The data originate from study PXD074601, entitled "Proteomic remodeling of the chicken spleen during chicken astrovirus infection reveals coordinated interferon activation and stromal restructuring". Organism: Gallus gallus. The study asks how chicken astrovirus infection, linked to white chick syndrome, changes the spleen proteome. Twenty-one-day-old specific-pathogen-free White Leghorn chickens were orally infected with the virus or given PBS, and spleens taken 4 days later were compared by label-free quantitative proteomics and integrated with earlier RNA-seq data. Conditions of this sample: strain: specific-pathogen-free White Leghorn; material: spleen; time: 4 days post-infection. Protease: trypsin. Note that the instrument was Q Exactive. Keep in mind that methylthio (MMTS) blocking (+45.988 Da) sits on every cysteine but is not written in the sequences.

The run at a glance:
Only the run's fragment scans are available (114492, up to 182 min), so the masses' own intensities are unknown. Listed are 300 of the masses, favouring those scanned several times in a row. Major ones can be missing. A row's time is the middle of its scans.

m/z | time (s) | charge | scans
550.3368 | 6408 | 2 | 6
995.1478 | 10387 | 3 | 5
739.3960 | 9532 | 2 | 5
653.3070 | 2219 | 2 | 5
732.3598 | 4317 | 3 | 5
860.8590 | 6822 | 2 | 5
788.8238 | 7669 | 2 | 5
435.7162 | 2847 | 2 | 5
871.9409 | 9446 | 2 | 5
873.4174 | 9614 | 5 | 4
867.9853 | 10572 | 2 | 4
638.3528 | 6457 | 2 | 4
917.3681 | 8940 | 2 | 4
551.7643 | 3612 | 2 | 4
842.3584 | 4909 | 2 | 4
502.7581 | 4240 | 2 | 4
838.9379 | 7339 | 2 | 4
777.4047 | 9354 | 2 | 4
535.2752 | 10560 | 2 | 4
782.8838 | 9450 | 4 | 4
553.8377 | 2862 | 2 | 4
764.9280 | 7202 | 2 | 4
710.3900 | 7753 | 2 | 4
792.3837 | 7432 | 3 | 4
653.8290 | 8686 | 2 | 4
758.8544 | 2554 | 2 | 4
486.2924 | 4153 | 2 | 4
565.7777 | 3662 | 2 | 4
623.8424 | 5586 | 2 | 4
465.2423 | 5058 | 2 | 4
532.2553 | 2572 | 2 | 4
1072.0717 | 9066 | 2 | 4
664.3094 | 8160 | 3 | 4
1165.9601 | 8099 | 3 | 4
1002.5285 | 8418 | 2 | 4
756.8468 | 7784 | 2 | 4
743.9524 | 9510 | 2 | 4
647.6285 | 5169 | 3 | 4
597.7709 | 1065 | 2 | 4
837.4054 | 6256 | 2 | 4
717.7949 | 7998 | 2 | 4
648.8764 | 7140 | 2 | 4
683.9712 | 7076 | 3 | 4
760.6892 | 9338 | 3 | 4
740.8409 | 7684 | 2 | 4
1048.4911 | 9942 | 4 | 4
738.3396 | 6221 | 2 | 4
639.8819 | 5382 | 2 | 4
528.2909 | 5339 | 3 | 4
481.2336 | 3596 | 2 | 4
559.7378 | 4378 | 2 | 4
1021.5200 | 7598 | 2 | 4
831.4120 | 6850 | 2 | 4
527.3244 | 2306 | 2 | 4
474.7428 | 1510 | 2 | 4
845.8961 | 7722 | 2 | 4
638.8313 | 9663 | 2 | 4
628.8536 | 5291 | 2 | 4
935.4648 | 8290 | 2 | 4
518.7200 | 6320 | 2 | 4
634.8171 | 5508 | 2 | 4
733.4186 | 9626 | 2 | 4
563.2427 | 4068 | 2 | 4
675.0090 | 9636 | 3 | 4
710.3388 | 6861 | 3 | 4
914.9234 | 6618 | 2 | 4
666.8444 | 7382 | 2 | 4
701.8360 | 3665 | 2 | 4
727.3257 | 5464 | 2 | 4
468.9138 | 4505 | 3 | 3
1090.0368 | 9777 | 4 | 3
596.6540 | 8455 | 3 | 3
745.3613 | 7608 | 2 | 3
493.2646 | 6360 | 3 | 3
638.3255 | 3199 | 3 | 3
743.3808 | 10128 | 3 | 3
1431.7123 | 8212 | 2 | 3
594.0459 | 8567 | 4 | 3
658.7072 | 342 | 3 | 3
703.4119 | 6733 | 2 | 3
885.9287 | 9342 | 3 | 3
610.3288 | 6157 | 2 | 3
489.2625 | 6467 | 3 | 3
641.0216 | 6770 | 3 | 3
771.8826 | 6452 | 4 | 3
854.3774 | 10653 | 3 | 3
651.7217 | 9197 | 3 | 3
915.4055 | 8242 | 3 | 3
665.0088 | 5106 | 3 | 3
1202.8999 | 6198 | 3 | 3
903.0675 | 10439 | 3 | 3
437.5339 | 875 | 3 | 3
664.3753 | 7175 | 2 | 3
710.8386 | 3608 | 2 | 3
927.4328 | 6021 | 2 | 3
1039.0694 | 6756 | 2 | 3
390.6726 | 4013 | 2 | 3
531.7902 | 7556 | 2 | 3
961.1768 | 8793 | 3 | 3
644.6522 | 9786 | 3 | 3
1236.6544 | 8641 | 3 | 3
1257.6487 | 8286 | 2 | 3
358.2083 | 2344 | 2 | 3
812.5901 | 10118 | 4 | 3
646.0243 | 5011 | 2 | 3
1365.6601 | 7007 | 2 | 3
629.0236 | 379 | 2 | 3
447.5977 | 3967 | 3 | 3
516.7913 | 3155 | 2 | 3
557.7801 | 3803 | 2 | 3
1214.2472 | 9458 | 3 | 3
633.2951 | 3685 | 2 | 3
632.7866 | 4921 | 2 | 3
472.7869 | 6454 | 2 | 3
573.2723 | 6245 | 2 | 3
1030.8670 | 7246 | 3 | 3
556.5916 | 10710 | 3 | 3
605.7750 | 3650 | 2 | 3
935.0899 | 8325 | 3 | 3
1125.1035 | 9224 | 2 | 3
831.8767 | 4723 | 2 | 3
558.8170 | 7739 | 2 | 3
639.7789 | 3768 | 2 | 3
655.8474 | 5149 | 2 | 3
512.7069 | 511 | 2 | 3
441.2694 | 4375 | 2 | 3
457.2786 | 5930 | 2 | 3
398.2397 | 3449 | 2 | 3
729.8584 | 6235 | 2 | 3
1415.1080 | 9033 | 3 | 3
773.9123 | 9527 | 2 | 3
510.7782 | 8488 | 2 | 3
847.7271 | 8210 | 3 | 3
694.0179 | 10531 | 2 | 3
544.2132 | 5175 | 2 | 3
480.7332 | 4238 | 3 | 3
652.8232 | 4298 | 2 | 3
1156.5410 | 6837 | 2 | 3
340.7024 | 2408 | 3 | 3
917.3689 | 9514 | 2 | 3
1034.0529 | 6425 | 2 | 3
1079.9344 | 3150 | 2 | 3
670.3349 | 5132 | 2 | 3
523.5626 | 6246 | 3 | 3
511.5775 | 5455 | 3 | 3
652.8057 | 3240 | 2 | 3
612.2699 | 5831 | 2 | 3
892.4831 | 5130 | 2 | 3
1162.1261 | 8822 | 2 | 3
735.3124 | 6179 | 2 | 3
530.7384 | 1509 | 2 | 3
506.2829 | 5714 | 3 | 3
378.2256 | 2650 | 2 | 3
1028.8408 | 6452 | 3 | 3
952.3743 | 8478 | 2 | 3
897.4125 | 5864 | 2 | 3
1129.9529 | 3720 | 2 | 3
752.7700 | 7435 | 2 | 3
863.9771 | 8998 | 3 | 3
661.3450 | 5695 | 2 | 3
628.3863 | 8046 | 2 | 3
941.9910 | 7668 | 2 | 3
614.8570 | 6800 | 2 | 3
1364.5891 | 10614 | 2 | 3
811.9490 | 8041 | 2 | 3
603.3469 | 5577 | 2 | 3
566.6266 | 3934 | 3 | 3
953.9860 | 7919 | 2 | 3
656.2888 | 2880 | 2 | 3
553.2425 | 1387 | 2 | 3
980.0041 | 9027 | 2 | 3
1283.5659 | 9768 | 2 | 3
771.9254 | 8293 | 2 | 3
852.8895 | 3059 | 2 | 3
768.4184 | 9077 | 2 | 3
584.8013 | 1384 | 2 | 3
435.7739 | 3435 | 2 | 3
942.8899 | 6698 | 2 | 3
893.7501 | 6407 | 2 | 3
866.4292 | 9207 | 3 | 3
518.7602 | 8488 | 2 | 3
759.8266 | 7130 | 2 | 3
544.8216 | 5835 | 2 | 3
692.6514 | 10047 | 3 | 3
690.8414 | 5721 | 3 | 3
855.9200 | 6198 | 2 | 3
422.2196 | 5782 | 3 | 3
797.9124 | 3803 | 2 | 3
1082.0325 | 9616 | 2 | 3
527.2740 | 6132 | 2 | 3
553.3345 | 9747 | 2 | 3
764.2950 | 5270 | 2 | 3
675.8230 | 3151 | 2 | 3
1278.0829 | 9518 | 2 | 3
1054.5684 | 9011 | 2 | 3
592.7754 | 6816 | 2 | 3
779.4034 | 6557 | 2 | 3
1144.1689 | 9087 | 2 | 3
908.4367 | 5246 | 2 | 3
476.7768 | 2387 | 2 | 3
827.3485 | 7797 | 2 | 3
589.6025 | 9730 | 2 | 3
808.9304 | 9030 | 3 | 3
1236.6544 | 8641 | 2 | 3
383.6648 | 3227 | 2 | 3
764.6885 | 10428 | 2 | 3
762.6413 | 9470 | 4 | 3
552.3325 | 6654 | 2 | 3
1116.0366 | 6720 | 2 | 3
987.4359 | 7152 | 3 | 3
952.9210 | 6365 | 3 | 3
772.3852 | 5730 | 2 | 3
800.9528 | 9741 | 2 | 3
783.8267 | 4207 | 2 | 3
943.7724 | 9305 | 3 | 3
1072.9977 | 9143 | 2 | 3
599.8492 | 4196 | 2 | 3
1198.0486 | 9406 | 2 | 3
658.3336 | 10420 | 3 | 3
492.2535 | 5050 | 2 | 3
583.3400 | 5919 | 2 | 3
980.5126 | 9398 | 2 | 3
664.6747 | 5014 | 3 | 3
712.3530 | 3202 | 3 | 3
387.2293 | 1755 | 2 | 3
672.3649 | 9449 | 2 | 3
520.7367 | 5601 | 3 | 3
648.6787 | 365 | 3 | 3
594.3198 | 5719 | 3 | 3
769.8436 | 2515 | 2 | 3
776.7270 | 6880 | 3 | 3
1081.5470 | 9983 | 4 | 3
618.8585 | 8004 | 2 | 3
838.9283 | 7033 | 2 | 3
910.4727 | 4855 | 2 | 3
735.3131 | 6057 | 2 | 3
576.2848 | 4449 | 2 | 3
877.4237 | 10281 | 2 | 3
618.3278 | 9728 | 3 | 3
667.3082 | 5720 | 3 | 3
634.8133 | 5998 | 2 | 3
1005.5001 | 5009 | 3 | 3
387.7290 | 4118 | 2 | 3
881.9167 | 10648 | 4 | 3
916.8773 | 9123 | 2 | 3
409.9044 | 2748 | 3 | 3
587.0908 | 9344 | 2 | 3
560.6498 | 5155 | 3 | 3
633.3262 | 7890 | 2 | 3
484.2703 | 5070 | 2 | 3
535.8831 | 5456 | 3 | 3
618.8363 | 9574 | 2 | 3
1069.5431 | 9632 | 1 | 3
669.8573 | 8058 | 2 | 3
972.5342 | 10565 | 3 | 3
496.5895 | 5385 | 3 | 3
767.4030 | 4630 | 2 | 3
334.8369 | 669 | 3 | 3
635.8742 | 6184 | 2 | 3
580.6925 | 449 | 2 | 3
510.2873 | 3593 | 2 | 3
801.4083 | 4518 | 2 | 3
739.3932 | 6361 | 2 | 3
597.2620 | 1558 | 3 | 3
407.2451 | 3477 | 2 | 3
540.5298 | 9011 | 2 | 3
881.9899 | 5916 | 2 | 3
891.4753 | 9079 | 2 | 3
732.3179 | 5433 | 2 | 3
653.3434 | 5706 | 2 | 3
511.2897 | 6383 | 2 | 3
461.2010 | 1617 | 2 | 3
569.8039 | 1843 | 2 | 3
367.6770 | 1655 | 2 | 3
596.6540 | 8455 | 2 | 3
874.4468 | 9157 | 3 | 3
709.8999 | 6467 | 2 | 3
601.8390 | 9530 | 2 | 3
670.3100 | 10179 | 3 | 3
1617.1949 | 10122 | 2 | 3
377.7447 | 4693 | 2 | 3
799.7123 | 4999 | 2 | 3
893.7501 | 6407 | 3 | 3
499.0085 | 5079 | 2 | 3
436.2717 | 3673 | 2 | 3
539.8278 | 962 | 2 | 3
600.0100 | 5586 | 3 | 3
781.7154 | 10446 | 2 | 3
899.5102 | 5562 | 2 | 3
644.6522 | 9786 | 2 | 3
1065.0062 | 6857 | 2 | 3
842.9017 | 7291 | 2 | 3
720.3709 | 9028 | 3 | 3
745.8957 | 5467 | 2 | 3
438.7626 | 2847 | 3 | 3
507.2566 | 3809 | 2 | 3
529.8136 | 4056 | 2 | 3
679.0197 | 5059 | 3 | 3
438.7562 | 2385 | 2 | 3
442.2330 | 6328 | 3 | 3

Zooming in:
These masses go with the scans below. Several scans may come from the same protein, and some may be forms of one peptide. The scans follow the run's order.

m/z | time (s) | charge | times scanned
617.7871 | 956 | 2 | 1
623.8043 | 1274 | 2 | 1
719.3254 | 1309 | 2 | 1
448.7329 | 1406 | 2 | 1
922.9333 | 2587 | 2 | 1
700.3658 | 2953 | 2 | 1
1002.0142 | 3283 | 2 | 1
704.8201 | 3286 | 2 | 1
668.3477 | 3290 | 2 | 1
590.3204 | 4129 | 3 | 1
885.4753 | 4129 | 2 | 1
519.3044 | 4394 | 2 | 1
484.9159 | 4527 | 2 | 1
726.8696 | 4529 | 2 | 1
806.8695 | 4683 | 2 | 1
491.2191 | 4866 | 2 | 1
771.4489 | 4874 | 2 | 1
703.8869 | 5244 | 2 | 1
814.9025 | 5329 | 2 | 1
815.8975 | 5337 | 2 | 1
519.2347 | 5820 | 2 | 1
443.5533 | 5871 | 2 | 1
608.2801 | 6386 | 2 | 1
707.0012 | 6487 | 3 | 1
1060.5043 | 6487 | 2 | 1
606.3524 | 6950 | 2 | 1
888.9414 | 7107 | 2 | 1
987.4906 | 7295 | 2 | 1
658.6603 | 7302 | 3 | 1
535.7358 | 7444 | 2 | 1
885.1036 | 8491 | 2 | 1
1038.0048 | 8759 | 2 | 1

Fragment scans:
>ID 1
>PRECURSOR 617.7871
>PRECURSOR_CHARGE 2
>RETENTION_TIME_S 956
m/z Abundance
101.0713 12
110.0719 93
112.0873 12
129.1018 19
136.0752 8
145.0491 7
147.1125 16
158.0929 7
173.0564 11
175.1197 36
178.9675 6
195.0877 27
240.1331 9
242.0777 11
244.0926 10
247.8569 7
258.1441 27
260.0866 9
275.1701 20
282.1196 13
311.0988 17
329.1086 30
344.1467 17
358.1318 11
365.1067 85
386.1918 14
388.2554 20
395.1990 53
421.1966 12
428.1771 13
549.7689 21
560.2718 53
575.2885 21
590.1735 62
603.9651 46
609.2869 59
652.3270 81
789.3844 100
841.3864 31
Annotation: {"175.1197": "y1", "652.3270": "y6", "789.3844": "y7", "395.1990": "y7^2", "560.2718": "y11^2", "173.0564": "b2", "260.0866": "b3", "158.0929": "y1-NH3", "386.1918": "y7-H2O^2", "242.0777": "b3-H2O", "329.1086": "b4-H2O", "428.1771": "b5-H2O", "110.0719": "imm H", "112.0873": "imm R-NH3"}
Top hit: DGSSVHSTTSTR
Confidence in the match: 0.95
Next best: none in contention
Protein: Interferon regulatory factor 2 binding protein like (C5H14orf4, A0A1D5NX91)

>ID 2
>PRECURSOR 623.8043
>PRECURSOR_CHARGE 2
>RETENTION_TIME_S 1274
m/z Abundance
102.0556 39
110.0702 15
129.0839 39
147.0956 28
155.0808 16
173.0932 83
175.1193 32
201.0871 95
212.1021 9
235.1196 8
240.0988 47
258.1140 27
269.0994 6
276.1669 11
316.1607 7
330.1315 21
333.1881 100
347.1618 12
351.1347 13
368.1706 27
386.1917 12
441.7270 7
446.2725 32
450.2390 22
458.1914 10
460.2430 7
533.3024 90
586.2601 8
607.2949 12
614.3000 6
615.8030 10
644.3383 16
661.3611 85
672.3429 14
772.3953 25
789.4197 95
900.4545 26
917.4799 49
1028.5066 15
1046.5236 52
Annotation: {"175.1193": "y1", "276.1669": "y2", "333.1881": "y3", "446.2725": "y4", "533.3024": "y5", "661.3611": "y6", "789.4197": "y7", "917.4799": "y8", "1046.5236": "y9", "201.0871": "b2", "330.1315": "b3", "458.1914": "b4", "316.1607": "y3-NH3", "644.3383": "y6-NH3", "772.3953": "y7-NH3", "900.4545": "y8-NH3", "450.2390": "y8-H2O^2", "1028.5066": "y9-H2O", "173.0932": "a2", "102.0556": "imm E"}
Top hit: AEEQQQSIGTR
Confidence in the match: 0.99
Next best: none in contention
Protein: Perilipin (PLIN4, A0A8V1ADC3)

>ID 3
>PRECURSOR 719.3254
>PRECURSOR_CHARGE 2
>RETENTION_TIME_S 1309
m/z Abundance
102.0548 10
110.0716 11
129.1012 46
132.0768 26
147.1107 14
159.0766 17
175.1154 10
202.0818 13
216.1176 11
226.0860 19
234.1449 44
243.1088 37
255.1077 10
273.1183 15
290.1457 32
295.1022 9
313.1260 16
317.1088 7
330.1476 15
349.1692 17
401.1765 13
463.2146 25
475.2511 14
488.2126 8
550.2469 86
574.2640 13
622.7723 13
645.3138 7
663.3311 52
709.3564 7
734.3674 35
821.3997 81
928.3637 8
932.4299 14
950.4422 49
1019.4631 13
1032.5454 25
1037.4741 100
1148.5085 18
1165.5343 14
Annotation: {"147.1107": "y1", "234.1449": "y2", "349.1692": "y3", "463.2146": "y4", "550.2469": "y5", "663.3311": "y6", "734.3674": "y7", "821.3997": "y8", "950.4422": "y9", "1037.4741": "y10", "1165.5343": "y11", "159.0766": "b2", "273.1183": "b3", "401.1765": "b4", "488.2126": "b5", "129.1012": "y1-H2O", "645.3138": "y6-H2O", "932.4299": "y9-H2O", "1019.4631": "y10-H2O", "1148.5085": "y11-NH3", "574.2640": "y11-H2O^2", "255.1077": "b3-H2O", "202.0818": "int(SN)", "243.1088": "int(NQ)", "317.1088": "int(SND)", "102.0548": "imm E"}
Top hit: ASNQSESALSNDSK
Confidence in the match: 0.99
Next best: none in contention
Protein: Family with sequence similarity 120 member C (FAM120C, A0A8V1AA09)

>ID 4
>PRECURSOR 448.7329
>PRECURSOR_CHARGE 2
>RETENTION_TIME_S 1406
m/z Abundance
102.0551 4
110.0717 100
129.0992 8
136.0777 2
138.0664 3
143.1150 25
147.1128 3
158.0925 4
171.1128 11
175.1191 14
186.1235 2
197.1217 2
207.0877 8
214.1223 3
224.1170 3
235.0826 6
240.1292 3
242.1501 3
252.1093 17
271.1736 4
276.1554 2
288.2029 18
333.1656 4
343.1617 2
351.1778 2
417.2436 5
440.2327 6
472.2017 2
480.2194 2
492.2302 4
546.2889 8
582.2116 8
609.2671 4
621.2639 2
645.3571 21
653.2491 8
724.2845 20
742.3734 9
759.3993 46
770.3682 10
Annotation: {"175.1191": "y1", "288.2029": "y2", "417.2436": "y3", "546.2889": "y4", "645.3571": "y5", "759.3993": "y6", "252.1093": "b2", "351.1778": "b3", "480.2194": "b4", "609.2671": "b5", "158.0925": "y1-NH3", "271.1736": "y2-NH3", "742.3734": "y6-NH3", "235.0826": "b2-NH3", "333.1656": "b3-H2O", "224.1170": "a2", "343.1617": "int(NVE)", "472.2017": "int(NVEE)", "102.0551": "imm E", "110.0717": "imm H"}
Top hit: HNVEELR
Confidence in the match: 0.99
Next best: none in contention
Protein: Perilipin (PLIN4, A0A8V1ADC3)

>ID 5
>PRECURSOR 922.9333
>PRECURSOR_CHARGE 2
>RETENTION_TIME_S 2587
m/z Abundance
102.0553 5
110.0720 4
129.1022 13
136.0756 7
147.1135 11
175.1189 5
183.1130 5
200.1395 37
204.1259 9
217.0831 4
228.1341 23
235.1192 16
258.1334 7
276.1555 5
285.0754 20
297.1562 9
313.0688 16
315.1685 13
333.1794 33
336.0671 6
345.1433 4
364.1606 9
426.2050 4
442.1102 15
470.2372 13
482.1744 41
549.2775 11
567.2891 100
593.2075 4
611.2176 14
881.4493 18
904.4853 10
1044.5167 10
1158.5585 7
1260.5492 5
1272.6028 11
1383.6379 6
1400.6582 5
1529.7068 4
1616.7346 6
Annotation: {"147.1135": "y1", "333.1794": "y3", "470.2372": "y4", "567.2891": "y5", "881.4493": "y8", "1044.5167": "y9", "1158.5585": "y10", "1272.6028": "y11", "1400.6582": "y12", "1529.7068": "y13", "1616.7346": "y14", "228.1341": "b2", "315.1685": "b3", "129.1022": "y1-H2O", "549.2775": "y5-H2O", "1383.6379": "y12-NH3", "297.1562": "b3-H2O", "426.2050": "b4-H2O", "1260.5492": "b11-NH3", "200.1395": "a2", "217.0831": "int(SE)", "235.1192": "int(PH)", "345.1433": "int(SEQ)", "364.1606": "int(PHE)", "102.0553": "imm E", "110.0720": "imm H", "136.0756": "imm Y"}
Top hit: NLSEQNNYSNIPHEGK as its M+1 isotope
Confidence in the match: 0.98
Next best: none in contention
Protein: Family with sequence similarity 120 member C (FAM120C, A0A8V1AA09)

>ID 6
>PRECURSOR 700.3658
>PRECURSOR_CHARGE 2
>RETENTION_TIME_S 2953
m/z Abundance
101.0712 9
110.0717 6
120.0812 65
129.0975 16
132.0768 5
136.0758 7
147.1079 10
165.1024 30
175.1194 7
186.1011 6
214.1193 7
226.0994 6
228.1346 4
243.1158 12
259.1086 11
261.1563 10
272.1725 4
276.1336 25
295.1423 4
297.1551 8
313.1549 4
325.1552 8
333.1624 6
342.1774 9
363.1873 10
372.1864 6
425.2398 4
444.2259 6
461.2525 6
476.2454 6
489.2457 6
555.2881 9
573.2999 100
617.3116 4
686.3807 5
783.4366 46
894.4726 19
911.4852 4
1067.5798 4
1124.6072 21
Annotation: {"261.1563": "y3", "476.2454": "y5", "573.2999": "y6", "686.3807": "y7", "783.4366": "y8", "911.4852": "y9", "1067.5798": "y11", "1124.6072": "y12", "276.1336": "b2", "489.2457": "b5", "617.3116": "b6", "372.1864": "y4-NH3", "555.2881": "y6-H2O", "894.4726": "y9-NH3", "259.1086": "b2-NH3", "461.2525": "a5", "214.1193": "int(GGV)", "228.1346": "int(VQ)", "342.1774": "int(QGGV)", "101.0712": "imm Q", "120.0812": "imm F"}
Top hit: FQGGVQPIPSQGGK
Confidence in the match: 0.90
Next best: none in contention
Protein: Family with sequence similarity 120 member C (FAM120C, A0A8V1AA09)

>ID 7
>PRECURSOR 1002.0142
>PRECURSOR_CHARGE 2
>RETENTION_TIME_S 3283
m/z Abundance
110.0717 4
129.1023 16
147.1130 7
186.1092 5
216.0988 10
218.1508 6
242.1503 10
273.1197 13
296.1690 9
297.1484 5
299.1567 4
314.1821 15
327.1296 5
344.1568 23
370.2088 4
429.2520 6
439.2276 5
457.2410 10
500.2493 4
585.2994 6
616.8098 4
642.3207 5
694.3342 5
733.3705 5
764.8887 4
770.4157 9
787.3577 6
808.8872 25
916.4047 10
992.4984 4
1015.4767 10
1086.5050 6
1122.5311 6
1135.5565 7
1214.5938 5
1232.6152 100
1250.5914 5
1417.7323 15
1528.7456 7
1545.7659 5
Annotation: {"147.1130": "y1", "218.1508": "y2", "733.3705": "y7", "1135.5565": "y11", "1232.6152": "y12", "616.8098": "y12^2", "1417.7323": "y14", "216.0988": "b2", "273.1197": "b3", "344.1568": "b4", "457.2410": "b5", "585.2994": "b6", "642.3207": "b7", "770.4157": "b8", "129.1023": "y1-H2O", "764.8887": "y15-NH3^2", "327.1296": "b4-NH3", "439.2276": "b5-H2O", "242.1503": "int(IQ)", "314.1821": "int(QGK)", "370.2088": "int(QGAI)", "500.2493": "int(PPYAA)"}
Top hit: SQGAIQGKPPYAASAEEVAK as its M+1 isotope
Confidence in the match: 0.99
Next best: none in contention
Protein: Family with sequence similarity 120 member C (FAM120C, A0A8V1AA09)

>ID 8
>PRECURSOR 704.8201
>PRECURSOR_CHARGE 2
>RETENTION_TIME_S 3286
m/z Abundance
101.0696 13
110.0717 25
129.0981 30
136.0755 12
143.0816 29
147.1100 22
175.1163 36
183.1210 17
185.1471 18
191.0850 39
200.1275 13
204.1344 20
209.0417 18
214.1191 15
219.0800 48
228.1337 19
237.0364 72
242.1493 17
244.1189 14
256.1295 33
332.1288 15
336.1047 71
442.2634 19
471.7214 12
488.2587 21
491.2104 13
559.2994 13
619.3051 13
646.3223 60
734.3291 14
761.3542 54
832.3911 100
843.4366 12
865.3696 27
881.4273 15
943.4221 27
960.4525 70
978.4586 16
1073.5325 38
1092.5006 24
Annotation: {"175.1163": "y1", "488.2587": "y4", "559.2994": "y5", "646.3223": "y6", "761.3542": "y7", "832.3911": "y8", "960.4525": "y9", "1073.5325": "y10", "237.0364": "b2", "336.1047": "b3", "943.4221": "y9-NH3", "471.7214": "y9-H2O^2", "209.0417": "a2", "242.1493": "int(LQ)", "101.0696": "imm Q"}
Top hit: SCVLQADSAGQQR
Confidence in the match: 0.99
Next best: none in contention
Protein: Arf-GAP with coiled-coil, ANK repeat and PH domain-containing protein (ACAP1, A0A8V0XEN4)

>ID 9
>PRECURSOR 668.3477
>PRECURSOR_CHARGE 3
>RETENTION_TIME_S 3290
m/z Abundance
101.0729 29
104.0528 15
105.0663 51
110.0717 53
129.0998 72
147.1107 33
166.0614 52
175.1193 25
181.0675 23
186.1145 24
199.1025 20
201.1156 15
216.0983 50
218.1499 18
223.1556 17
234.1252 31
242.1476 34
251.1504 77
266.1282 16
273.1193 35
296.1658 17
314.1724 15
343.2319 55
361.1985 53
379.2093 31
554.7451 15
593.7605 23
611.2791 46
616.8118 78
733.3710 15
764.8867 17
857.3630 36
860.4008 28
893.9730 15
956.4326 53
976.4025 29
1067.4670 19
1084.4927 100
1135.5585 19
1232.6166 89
Annotation: {"147.1107": "y1", "218.1499": "y2", "733.3710": "y7", "1135.5585": "y11", "1232.6166": "y12", "616.8118": "y12^2", "893.9730": "y18^2", "216.0983": "b2", "273.1193": "b3", "764.8867": "y15-NH3^2", "242.1476": "int(GAI)"}
Top hit: SQGAIQGKPPYAASAEEVAK as its M+1 isotope
Confidence in the match: 0.90
Next best: none in contention
Protein: Family with sequence similarity 120 member C (FAM120C, A0A8V1AA09)

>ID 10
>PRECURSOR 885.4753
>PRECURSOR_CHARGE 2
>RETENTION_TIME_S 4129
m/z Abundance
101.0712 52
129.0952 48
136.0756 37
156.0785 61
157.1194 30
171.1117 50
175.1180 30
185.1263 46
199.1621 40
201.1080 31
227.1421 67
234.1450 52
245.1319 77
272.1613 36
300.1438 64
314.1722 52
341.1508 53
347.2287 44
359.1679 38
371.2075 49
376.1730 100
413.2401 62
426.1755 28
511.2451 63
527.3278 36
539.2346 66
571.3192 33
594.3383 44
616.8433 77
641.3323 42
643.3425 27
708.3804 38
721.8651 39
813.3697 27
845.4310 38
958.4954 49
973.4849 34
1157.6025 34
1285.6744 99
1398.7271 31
Annotation: {"175.1180": "y1", "571.3192": "y5", "708.3804": "y6", "845.4310": "y7", "973.4849": "y8", "1157.6025": "y10", "1285.6744": "y12", "643.3425": "y12^2", "171.1117": "b2", "1398.7271": "b14", "272.1613": "a3", "314.1722": "int(EAL)", "413.2401": "int(VEAL)", "101.0712": "imm Q"}
Top hit: AVEALGAALQHHAEVPR as its M+1 isotope
Confidence in the match: 0.99
Next best: none in contention
Protein: Arf-GAP with coiled-coil, ANK repeat and PH domain-containing protein (ACAP1, A0A8V0XEN4)

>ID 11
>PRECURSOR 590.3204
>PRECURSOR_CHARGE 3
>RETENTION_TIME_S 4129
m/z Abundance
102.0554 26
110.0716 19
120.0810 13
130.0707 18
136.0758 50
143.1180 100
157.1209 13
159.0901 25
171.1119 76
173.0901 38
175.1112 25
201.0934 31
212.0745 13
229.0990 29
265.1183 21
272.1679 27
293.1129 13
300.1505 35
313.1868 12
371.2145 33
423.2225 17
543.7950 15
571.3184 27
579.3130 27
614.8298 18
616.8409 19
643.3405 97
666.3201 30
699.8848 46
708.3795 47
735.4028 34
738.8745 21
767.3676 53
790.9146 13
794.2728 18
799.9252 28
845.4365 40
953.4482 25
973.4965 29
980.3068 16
Annotation: {"272.1679": "y2", "571.3184": "y5", "708.3795": "y6", "845.4365": "y7", "423.2225": "y7^2", "973.4965": "y8", "543.7950": "y9^2", "579.3130": "y10^2", "614.8298": "y11^2", "643.3405": "y12^2", "699.8848": "y13^2", "735.4028": "y14^2", "799.9252": "y15^2", "171.1119": "b2", "790.9146": "y15-H2O^2", "143.1180": "a2", "313.1868": "int(ALQ)", "102.0554": "imm E", "110.0716": "imm H"}
Top hit: AVEALGAALQHHAEVPR
Confidence in the match: 0.99
Next best: none in contention
Protein: Arf-GAP with coiled-coil, ANK repeat and PH domain-containing protein (ACAP1, A0A8V0XEN4)

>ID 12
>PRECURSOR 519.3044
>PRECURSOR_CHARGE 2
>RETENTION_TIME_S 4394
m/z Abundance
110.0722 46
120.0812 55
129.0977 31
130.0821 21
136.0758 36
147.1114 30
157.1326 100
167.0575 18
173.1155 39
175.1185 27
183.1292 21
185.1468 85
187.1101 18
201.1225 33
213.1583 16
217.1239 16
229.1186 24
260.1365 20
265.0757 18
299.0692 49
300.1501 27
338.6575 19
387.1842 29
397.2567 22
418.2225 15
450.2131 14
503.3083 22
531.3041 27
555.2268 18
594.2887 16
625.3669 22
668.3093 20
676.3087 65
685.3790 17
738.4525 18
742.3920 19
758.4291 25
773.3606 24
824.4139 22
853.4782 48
Annotation: {"147.1114": "y1", "397.2567": "y3", "625.3669": "y5", "738.4525": "y6", "853.4782": "y7", "157.1326": "a2", "110.0722": "imm H"}
Top hit: ALDLVEHLK
Confidence in the match: 0.80
Next best: none in contention
Protein: Perilipin (PLIN4, A0A8V1ADC3), if the peptide is right

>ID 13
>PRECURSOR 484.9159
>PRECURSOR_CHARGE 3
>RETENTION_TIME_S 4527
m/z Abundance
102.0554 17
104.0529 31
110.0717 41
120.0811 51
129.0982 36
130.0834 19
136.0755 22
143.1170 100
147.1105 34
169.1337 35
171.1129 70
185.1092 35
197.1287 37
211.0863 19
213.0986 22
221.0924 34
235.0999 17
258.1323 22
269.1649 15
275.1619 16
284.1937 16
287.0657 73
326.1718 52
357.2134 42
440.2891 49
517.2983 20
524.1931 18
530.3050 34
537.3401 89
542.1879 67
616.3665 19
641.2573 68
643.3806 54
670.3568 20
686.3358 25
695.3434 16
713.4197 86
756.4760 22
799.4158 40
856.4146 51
Annotation: {"147.1105": "y1", "517.2983": "y4", "616.3665": "y5", "713.4197": "y6", "357.2134": "y6^2", "287.0657": "b2", "542.1879": "b5", "641.2573": "b6", "326.1718": "int(PVE)", "102.0554": "imm E", "110.0717": "imm H"}
Top hit: HCPSAVVPVELQK
Confidence in the match: 0.99
Next best: none in contention
Protein: a variant or close relative of Family with sequence similarity 120 member C (FAM120C, A0A8V1AA09)

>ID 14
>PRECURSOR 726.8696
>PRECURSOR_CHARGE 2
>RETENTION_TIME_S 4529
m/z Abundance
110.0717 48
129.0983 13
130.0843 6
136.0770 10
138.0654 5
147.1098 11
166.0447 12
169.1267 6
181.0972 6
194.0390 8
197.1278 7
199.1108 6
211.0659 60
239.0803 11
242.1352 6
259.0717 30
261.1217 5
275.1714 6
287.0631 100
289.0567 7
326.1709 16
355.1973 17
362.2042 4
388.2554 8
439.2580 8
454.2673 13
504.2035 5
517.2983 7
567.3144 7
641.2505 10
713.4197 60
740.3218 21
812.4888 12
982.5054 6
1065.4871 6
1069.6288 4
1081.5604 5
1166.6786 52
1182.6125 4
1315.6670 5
Same neutral mass as scan 13, in a different charge state and at about the same time. Recurring here: that scan's b2, b6, y4 and y6.
Annotation: {"275.1714": "y2", "388.2554": "y3", "517.2983": "y4", "713.4197": "y6", "812.4888": "y7", "1069.6288": "y10", "1166.6786": "y11", "1315.6670": "y12", "287.0631": "b2", "641.2505": "b6", "740.3218": "b7", "1065.4871": "b10", "130.0843": "y1-NH3", "259.0717": "a2", "197.1278": "int(VP)", "326.1709": "int(PVE)", "355.1973": "int(PSAV)", "439.2580": "int(PVEL)", "454.2673": "int(PSAVV)", "567.3144": "int(PVELQ)", "110.0717": "imm H"}
Top hit: HCPSAVVPVELQK
Confidence in the match: 0.99
Next best: none in contention
Protein: a variant or close relative of Family with sequence similarity 120 member C (FAM120C, A0A8V1AA09)

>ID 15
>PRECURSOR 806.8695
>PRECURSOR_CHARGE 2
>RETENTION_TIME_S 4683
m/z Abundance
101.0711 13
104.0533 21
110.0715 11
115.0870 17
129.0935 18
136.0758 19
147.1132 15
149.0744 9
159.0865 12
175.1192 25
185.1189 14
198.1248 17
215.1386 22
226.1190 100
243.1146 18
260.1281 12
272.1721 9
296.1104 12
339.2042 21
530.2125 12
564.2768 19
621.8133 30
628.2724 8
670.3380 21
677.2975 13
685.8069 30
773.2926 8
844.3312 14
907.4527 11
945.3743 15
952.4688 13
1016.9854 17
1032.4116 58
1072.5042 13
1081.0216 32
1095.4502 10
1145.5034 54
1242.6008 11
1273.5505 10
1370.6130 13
Annotation: {"147.1132": "y1", "296.1104": "y2", "530.2125": "y4", "773.2926": "y6", "844.3312": "y7", "945.3743": "y8", "1032.4116": "y9", "1145.5034": "y10", "1273.5505": "y11", "1370.6130": "y12", "685.8069": "y12^2", "628.2724": "y11-H2O^2", "677.2975": "y12-NH3^2", "215.1386": "a2", "339.2042": "int(PQI)", "101.0711": "imm Q", "136.0758": "imm Y"}
Top hit: LEPQISTANEYACK
Confidence in the match: 0.99
Next best: none in contention
Protein: Perilipin (PLIN4, A0A8V1ADC3)

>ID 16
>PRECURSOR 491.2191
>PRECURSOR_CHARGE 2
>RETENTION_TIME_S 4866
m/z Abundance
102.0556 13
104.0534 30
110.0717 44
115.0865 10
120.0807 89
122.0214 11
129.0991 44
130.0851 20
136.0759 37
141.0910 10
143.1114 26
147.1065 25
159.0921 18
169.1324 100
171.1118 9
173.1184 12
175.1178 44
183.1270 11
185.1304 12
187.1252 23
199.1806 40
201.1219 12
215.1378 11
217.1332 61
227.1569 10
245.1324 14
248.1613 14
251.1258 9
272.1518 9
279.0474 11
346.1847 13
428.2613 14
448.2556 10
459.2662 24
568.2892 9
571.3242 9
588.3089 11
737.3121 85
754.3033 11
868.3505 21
Annotation: {"175.1178": "y1", "346.1847": "y3", "459.2662": "y4", "588.3089": "y5", "737.3121": "y6", "868.3505": "y7", "245.1324": "b2", "217.1332": "a2", "102.0556": "imm E", "104.0534": "imm M"}
Top hit: LMCELGNR
Confidence in the match: 0.99
Next best: none in contention
Protein: Arf-GAP with coiled-coil, ANK repeat and PH domain-containing protein (ACAP1, A0A8V0XEN4)

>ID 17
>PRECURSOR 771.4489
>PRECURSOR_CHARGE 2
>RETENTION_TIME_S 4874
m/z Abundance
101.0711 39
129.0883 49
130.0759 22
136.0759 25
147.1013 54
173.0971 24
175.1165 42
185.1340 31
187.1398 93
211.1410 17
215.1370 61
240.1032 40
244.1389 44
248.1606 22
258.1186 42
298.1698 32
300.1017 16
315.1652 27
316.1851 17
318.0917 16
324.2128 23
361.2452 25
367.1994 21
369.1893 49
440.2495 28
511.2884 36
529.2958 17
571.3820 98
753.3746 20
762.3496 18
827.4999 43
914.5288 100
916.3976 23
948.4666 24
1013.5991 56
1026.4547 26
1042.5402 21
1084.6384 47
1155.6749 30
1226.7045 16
Annotation: {"248.1606": "y2", "361.2452": "y3", "571.3820": "y5", "827.4999": "y8", "914.5288": "y9", "1013.5991": "y10", "1084.6384": "y11", "1155.6749": "y12", "1226.7045": "y13", "215.1370": "b2", "316.1851": "b3", "529.2958": "b6", "440.2495": "b5-H2O", "511.2884": "b6-H2O", "315.1652": "int(TAAA)", "101.0711": "imm Q"}
Top hit: TLTAAAVSGAQPILTK
Confidence in the match: 0.99
Next best: none in contention
Protein: Perilipin (PLIN4, A0A8V1ADC3)

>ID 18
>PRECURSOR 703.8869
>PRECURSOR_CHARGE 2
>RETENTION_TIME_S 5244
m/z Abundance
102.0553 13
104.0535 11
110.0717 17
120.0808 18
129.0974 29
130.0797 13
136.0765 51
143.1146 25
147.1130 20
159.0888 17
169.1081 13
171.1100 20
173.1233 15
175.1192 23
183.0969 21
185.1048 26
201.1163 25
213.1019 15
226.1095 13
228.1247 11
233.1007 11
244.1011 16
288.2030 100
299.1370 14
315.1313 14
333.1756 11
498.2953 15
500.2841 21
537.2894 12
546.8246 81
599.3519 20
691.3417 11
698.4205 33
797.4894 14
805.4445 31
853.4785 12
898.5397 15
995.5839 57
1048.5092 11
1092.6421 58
Annotation: {"175.1192": "y1", "288.2030": "y2", "500.2841": "y4", "599.3519": "y5", "698.4205": "y6", "797.4894": "y7", "898.5397": "y8", "995.5839": "y9", "498.2953": "y9^2", "1092.6421": "y10", "546.8246": "y10^2", "315.1313": "b3", "691.3417": "b7-H2O"}
Top hit: AQDPPTVVVPDLR
Confidence in the match: 0.99
Next best: none in contention
Protein: Arf-GAP with coiled-coil, ANK repeat and PH domain-containing protein (ACAP1, A0A8V0XEN4)

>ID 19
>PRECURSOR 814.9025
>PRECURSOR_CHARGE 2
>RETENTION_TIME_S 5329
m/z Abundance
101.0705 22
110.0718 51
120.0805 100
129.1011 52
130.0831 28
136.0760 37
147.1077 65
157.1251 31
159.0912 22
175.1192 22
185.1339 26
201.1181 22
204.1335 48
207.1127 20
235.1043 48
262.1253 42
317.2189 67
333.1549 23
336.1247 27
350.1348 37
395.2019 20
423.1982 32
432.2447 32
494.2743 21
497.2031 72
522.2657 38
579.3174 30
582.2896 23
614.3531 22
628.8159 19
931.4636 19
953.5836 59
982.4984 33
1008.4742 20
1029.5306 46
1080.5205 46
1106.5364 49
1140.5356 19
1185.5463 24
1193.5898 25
Annotation: {"1106.5364": "y9", "423.1982": "b4", "522.2657": "b5", "1008.4742": "b9", "129.1011": "y1-H2O", "395.2019": "a4", "494.2743": "a5", "101.0705": "imm Q", "110.0718": "imm H"}
Top hit: GLDHVMQLNVMQDK as its M+1 isotope
Confidence in the match: 0.55
Next best: none in contention
Protein: Arf-GAP with coiled-coil, ANK repeat and PH domain-containing protein (ACAP1, A0A8V0XEN4), if the peptide is right

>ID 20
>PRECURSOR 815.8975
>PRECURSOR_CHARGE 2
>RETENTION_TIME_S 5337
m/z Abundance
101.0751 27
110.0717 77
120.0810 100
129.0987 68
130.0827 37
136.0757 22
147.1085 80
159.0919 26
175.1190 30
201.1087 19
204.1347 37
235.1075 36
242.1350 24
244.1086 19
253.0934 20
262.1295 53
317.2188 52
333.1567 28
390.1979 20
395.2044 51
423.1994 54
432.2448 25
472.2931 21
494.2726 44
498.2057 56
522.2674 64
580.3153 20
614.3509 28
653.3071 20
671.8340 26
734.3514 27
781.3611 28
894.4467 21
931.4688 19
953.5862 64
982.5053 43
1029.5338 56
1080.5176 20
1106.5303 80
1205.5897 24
Annotation: {"390.1979": "y3", "734.3514": "y6", "1106.5303": "y9", "1205.5897": "y10", "671.8340": "y11^2", "423.1994": "b4", "522.2674": "b5", "653.3071": "b6", "781.3611": "b7", "894.4467": "b8", "395.2044": "a4", "494.2726": "a5", "110.0717": "imm H"}
Top hit: GLDHVMQLNVMQDK as its M+3 isotope
Confidence in the match: 0.90
Next best: none in contention
Protein: Arf-GAP with coiled-coil, ANK repeat and PH domain-containing protein (ACAP1, A0A8V0XEN4)

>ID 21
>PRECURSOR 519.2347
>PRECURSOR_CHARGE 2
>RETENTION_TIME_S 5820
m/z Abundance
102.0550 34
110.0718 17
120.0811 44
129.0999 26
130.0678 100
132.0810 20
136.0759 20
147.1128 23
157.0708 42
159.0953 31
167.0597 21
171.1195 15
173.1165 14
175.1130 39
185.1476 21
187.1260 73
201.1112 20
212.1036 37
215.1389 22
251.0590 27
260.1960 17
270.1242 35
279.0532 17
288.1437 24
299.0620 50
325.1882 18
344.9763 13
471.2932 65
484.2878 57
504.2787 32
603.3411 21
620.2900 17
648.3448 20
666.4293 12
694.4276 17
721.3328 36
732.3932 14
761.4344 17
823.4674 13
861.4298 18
Annotation: {"147.1128": "y1", "260.1960": "y2", "471.2932": "y4", "620.2900": "y5", "721.3328": "y6", "102.0550": "a1"}
Top hit: EWTCPNLK as its M+1 isotope
Confidence in the match: 0.99
Next best: none in contention
Protein: Family with sequence similarity 120 member C (FAM120C, A0A8V1AA09)

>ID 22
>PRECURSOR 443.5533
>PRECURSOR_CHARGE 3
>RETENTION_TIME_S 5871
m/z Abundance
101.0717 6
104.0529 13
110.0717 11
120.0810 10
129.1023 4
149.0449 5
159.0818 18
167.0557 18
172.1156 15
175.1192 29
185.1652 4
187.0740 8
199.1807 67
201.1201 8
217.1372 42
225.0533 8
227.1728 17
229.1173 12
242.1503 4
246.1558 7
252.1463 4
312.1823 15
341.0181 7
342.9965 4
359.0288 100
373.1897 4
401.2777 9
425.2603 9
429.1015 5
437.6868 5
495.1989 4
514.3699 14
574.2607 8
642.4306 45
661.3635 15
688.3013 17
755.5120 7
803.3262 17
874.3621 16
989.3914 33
Annotation: {"175.1192": "y1", "312.1823": "y2", "425.2603": "y3", "574.2607": "y4", "688.3013": "y5", "803.3262": "y6", "874.3621": "y7", "437.6868": "y7^2", "989.3914": "y8", "495.1989": "y8^2", "227.1728": "b2", "199.1807": "a2", "110.0717": "imm H"}
Top hit: LLIDADNCLHR
Confidence in the match: 0.99
Next best: none in contention
Protein: Family with sequence similarity 120 member C (FAM120C, A0A8V1AA09)

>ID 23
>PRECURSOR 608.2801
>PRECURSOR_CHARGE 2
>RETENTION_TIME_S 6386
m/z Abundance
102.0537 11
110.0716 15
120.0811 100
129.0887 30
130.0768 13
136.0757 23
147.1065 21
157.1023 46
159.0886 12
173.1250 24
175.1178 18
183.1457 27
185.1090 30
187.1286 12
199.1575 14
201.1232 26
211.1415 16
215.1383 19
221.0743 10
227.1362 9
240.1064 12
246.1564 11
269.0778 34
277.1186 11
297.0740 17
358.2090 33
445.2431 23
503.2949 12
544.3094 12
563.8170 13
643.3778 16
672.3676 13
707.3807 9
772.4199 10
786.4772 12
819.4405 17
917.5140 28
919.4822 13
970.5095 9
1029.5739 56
Annotation: {"358.2090": "y3", "445.2431": "y4", "544.3094": "y5", "643.3778": "y6", "772.4199": "y7", "919.4822": "y8", "297.0740": "b2", "269.0778": "a2", "102.0537": "imm E", "120.0811": "imm F"}
Top hit: FCFEVVSPNK
Confidence in the match: 0.99
Next best: none in contention
Protein: Arf-GAP with coiled-coil, ANK repeat and PH domain-containing protein (ACAP1, A0A8V0XEN4)

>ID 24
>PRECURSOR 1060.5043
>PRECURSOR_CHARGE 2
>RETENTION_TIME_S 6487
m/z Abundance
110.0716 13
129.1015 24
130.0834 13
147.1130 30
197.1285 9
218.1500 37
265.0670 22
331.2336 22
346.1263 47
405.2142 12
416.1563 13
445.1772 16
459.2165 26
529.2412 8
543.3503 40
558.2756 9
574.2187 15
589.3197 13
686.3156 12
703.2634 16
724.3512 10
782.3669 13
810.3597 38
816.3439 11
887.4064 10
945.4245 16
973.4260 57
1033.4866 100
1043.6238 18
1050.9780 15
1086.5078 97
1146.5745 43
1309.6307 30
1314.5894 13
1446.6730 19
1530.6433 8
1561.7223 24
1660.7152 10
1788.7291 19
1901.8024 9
Annotation: {"147.1130": "y1", "218.1500": "y2", "331.2336": "y3", "589.3197": "y5", "1033.4866": "y9", "1146.5745": "y10", "1309.6307": "y11", "1561.7223": "y13", "346.1263": "b3", "558.2756": "b5", "810.3597": "b7", "973.4260": "b8", "1086.5078": "b9", "1314.5894": "b11", "129.1015": "y1-H2O", "782.3669": "a7", "945.4245": "a8", "416.1563": "int(DHY)", "445.1772": "int(PMTD)", "529.2412": "int(DHYL)", "574.2187": "int(PMTDE)", "703.2634": "int(PMTDEE)", "110.0716": "imm H"}
Top hit: SEELVDHYLPMTDEELAK as its M+1 isotope
Confidence in the match: 0.99
Next best: none in contention
Protein: Perilipin (PLIN4, A0A8V1ADC3)

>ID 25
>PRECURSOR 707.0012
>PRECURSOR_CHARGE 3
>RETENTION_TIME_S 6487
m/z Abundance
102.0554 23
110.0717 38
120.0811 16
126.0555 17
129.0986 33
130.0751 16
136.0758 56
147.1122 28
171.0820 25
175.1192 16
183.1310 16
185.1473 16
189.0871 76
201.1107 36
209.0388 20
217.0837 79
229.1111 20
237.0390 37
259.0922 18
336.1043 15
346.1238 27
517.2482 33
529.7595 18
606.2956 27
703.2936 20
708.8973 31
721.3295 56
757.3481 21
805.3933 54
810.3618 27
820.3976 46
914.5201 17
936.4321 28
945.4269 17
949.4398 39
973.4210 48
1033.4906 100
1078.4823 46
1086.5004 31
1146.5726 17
Annotation: {"147.1122": "y1", "805.3933": "y7", "936.4321": "y8", "1033.4906": "y9", "517.2482": "y9^2", "1146.5726": "y10", "217.0837": "b2", "346.1238": "b3", "810.3618": "b7", "973.4210": "b8", "1086.5004": "b9", "189.0871": "a2", "945.4269": "a8", "259.0922": "int(EE)", "102.0554": "imm E", "110.0717": "imm H", "136.0758": "imm Y"}
Top hit: SEELVDHYLPMTDEELAK
Confidence in the match: 0.90
Next best: none in contention
Protein: Perilipin (PLIN4, A0A8V1ADC3)

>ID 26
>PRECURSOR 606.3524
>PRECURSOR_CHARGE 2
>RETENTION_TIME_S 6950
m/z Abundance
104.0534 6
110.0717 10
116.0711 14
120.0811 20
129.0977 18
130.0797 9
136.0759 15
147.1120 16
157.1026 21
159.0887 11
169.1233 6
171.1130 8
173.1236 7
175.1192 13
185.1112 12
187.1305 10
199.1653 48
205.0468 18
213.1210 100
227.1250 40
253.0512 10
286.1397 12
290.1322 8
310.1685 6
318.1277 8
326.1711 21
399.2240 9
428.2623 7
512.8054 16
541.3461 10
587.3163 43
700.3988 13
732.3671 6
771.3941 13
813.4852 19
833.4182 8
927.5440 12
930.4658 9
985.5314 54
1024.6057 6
Annotation: {"175.1192": "y1", "587.3163": "y5", "700.3988": "y6", "813.4852": "y7", "985.5314": "y9", "399.2240": "b4", "286.1397": "int(LGD)"}
Top hit: LLGDLLPESVR
Confidence in the match: 0.99
Next best: none in contention
Protein: Interferon regulatory factor 2 binding protein like (C5H14orf4, A0A1D5NX91)

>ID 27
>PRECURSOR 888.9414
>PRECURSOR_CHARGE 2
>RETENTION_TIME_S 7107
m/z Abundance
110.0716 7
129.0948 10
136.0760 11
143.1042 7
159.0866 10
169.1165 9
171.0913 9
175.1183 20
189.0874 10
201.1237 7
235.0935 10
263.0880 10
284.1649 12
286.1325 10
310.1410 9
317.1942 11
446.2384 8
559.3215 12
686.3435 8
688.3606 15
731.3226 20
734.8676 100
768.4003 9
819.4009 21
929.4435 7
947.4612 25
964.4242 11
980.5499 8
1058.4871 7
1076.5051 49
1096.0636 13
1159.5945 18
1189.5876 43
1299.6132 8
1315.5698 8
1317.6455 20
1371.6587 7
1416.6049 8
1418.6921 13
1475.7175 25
Annotation: {"175.1183": "y1", "317.1942": "y3", "446.2384": "y4", "559.3215": "y5", "688.3606": "y6", "819.4009": "y7", "947.4612": "y8", "1076.5051": "y9", "1189.5876": "y10", "1317.6455": "y11", "1418.6921": "y12", "1475.7175": "y13", "189.0874": "b2", "929.4435": "y8-H2O", "1058.4871": "y9-H2O", "284.1649": "b3-H2O", "201.1237": "int(SL)"}
Top hit: TSLGTQLEQMELEAAR
Confidence in the match: 0.99
Next best: none in contention
Protein: Arf-GAP with coiled-coil, ANK repeat and PH domain-containing protein (ACAP1, A0A8V0XEN4)

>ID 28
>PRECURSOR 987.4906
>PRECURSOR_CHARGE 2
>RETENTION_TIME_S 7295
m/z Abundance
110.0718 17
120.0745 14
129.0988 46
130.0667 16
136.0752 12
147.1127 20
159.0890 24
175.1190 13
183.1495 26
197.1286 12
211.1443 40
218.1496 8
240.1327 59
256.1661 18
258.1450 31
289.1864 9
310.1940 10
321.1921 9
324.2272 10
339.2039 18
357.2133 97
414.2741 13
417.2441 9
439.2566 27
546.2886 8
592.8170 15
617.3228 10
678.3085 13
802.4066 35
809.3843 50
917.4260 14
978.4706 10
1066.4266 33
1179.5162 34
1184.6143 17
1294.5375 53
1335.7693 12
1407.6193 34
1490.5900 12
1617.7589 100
Annotation: {"147.1127": "y1", "218.1496": "y2", "289.1864": "y3", "417.2441": "y4", "546.2886": "y5", "617.3228": "y6", "802.4066": "y8", "917.4260": "y9", "1066.4266": "y10", "1179.5162": "y11", "1294.5375": "y12", "1407.6193": "y13", "1617.7589": "y15", "809.3843": "y15^2", "258.1450": "b2", "357.2133": "b3", "240.1327": "b2-H2O", "339.2039": "b3-H2O", "978.4706": "parent-H2O^2", "183.1495": "int(PL-CO)", "197.1286": "int(VP)", "211.1443": "int(PL)", "324.2272": "int(PLI)", "439.2566": "int(PLID)"}
Top hit: EKVPLIDLCDGQAEQAAK
Confidence in the match: 0.99
Next best: none in contention
Protein: Family with sequence similarity 120 member C (FAM120C, A0A8V1AA09)

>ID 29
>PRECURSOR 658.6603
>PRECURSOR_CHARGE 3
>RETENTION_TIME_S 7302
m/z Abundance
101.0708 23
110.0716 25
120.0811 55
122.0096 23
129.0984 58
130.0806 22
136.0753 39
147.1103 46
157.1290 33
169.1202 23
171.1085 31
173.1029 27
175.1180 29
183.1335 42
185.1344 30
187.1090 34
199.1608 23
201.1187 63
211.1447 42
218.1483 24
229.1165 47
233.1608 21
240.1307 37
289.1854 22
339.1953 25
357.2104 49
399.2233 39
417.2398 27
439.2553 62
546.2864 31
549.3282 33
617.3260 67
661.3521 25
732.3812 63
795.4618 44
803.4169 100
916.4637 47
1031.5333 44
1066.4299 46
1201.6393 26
The same neutral mass as scan 28, in a different charge state and at about the same time. Shared peaks include scan 28's b3, y1, y2, y3, y4, y5, y6 and y10.
Annotation: {"147.1103": "y1", "218.1483": "y2", "289.1854": "y3", "417.2398": "y4", "546.2864": "y5", "617.3260": "y6", "1066.4299": "y10", "357.2104": "b3", "795.4618": "b7", "201.1187": "y2-NH3", "240.1307": "b2-H2O", "339.1953": "b3-H2O", "549.3282": "b5-H2O", "439.2553": "int(PLID)", "101.0708": "imm Q"}
Top hit: EKVPLIDLCDGQAEQAAK
Confidence in the match: 0.99
Next best: none in contention
Protein: Family with sequence similarity 120 member C (FAM120C, A0A8V1AA09)

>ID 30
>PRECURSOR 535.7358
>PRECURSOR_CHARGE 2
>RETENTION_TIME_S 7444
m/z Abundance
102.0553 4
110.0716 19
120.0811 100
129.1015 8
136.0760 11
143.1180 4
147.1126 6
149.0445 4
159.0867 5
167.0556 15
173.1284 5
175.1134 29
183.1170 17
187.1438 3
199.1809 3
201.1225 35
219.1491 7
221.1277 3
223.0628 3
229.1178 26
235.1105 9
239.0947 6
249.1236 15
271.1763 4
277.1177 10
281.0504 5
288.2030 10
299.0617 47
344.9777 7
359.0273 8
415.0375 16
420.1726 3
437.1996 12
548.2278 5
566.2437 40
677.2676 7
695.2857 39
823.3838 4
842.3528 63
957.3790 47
Annotation: {"288.2030": "y2", "437.1996": "y3", "566.2437": "y4", "695.2857": "y5", "842.3528": "y6", "957.3790": "y7", "229.1178": "b2", "271.1763": "y2-NH3", "420.1726": "y3-NH3", "548.2278": "y4-H2O", "677.2676": "y5-H2O", "201.1225": "a2", "249.1236": "int(FE-CO)", "277.1177": "int(FE)", "102.0553": "imm E", "120.0811": "imm F"}
Top hit: LDFEECLR
Confidence in the match: 0.99
Next best: none in contention
Protein: Arf-GAP with coiled-coil, ANK repeat and PH domain-containing protein (ACAP1, A0A8V0XEN4)

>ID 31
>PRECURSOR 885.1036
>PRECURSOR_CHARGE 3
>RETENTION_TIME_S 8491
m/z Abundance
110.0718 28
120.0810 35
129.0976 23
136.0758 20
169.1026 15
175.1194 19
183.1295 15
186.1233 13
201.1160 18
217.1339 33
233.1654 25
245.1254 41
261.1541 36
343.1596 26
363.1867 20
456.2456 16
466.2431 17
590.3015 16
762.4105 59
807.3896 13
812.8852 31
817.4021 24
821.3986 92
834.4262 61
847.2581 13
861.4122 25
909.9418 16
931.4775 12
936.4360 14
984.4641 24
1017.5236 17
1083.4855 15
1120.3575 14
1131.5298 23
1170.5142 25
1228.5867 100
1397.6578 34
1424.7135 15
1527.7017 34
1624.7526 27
Annotation: {"175.1194": "y1", "821.3986": "y7", "984.4641": "y8", "1131.5298": "y9", "1228.5867": "y10", "1527.7017": "y13", "1624.7526": "y14", "812.8852": "y14^2", "861.4122": "y15^2", "909.9418": "y16^2", "590.3015": "b5", "834.4262": "b7", "931.4775": "b8", "466.2431": "b8^2", "1424.7135": "b13", "817.4021": "b7-NH3", "110.0718": "imm H", "120.0810": "imm F", "136.0758": "imm Y"}
Top hit: QNHPLPFPPPPAMPFYPASMYPR as its M+1 isotope
Confidence in the match: 0.90
Next best: none in contention
Protein: Family with sequence similarity 120 member C (FAM120C, A0A8V1AA09)

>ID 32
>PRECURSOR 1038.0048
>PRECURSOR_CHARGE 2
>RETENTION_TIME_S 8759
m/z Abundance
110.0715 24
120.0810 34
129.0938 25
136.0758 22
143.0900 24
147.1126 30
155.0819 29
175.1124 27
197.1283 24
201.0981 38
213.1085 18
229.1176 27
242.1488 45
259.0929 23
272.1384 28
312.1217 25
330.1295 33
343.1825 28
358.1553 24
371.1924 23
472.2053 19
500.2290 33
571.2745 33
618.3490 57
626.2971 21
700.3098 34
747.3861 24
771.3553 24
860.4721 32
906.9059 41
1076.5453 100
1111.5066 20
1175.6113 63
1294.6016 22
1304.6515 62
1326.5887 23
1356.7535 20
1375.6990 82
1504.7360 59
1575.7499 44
Annotation: {"147.1126": "y1", "618.3490": "y5", "747.3861": "y6", "860.4721": "y7", "1076.5453": "y9", "1175.6113": "y10", "1304.6515": "y11", "1375.6990": "y12", "1504.7360": "y13", "1575.7499": "y14", "242.1488": "b3", "371.1924": "b4", "500.2290": "b5", "571.2745": "b6", "700.3098": "b7", "771.3553": "b8", "229.1176": "int(VE)", "259.0929": "int(EE)", "330.1295": "int(EEA)"}
Top hit: AAVEEAEAEVSELETQLEK
Confidence in the match: 0.99
Next best: none in contention
Protein: Arf-GAP with coiled-coil, ANK repeat and PH domain-containing protein (ACAP1, A0A8V0XEN4)

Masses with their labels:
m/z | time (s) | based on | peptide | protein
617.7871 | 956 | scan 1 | DGSSVHSTTSTR | C5H14orf4
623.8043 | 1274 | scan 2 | AEEQQQSIGTR | PLIN4
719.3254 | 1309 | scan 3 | ASNQSESALSNDSK | FAM120C
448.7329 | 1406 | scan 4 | HNVEELR | PLIN4
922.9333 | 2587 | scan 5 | NLSEQNNYSNIPHEGK as its M+1 isotope | FAM120C
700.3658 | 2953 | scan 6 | FQGGVQPIPSQGGK | FAM120C
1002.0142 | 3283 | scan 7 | SQGAIQGKPPYAASAEEVAK as its M+1 isotope | FAM120C
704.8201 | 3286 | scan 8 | SCVLQADSAGQQR | ACAP1
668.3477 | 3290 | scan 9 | SQGAIQGKPPYAASAEEVAK as its M+1 isotope | FAM120C
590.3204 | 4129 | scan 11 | AVEALGAALQHHAEVPR | ACAP1
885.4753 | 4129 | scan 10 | AVEALGAALQHHAEVPR as its M+1 isotope | ACAP1
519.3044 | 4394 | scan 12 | ALDLVEHLK (uncertain) | PLIN4, if the peptide is right
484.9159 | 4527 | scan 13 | HCPSAVVPVELQK | a variant or close relative of FAM120C
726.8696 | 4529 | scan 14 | HCPSAVVPVELQK | a variant or close relative of FAM120C
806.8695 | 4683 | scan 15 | LEPQISTANEYACK | PLIN4
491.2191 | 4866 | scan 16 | LMCELGNR | ACAP1
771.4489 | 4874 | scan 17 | TLTAAAVSGAQPILTK | PLIN4
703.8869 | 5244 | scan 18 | AQDPPTVVVPDLR | ACAP1
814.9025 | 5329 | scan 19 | GLDHVMQLNVMQDK as its M+1 isotope (uncertain) | ACAP1, if the peptide is right
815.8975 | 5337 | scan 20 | GLDHVMQLNVMQDK as its M+3 isotope | ACAP1
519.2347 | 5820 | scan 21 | EWTCPNLK as its M+1 isotope | FAM120C
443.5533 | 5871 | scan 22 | LLIDADNCLHR | FAM120C
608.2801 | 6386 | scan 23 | FCFEVVSPNK | ACAP1
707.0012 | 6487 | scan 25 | SEELVDHYLPMTDEELAK | PLIN4
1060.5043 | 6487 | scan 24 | SEELVDHYLPMTDEELAK as its M+1 isotope | PLIN4
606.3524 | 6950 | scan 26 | LLGDLLPESVR | C5H14orf4
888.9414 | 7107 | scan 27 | TSLGTQLEQMELEAAR | ACAP1
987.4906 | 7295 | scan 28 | EKVPLIDLCDGQAEQAAK | FAM120C
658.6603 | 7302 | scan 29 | EKVPLIDLCDGQAEQAAK | FAM120C
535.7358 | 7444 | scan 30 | LDFEECLR | ACAP1
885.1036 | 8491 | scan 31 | QNHPLPFPPPPAMPFYPASMYPR as its M+1 isotope | FAM120C
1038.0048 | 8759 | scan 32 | AAVEEAEAEVSELETQLEK | ACAP1

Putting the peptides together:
- Scans 1 and 26: 2 peptides of Interferon regulatory factor 2 binding protein like (C5H14orf4, A0A1D5NX91). These scans cover residues 417-427 and 588-599 of its 741 residues.
- Scans 2, 4, 15, 17, 24 and 25: 5 peptides of Perilipin (PLIN4, A0A8V1ADC3). These scans cover residues 13-23, 64-93, 195-212 and 359-365 of its 429 residues. Scan 12 may belong here too.
- Scans 3, 5, 6, 7, 9, 13, 14, 21, 22, 28, 29 and 31: 9 peptides of Family with sequence similarity 120 member C (FAM120C, A0A8V1AA09) or of its close relatives.
- Scans 8, 10, 11, 16, 18, 20, 23, 27, 30 and 32: 9 peptides of Arf-GAP with coiled-coil, ANK repeat and PH domain-containing protein (ACAP1, A0A8V0XEN4). These scans cover residues 5-12, 19-37, 129-145, 169-182, 217-232, 301-313, 327-349 and 455-462 of its 821 residues. Scan 19 may belong here too.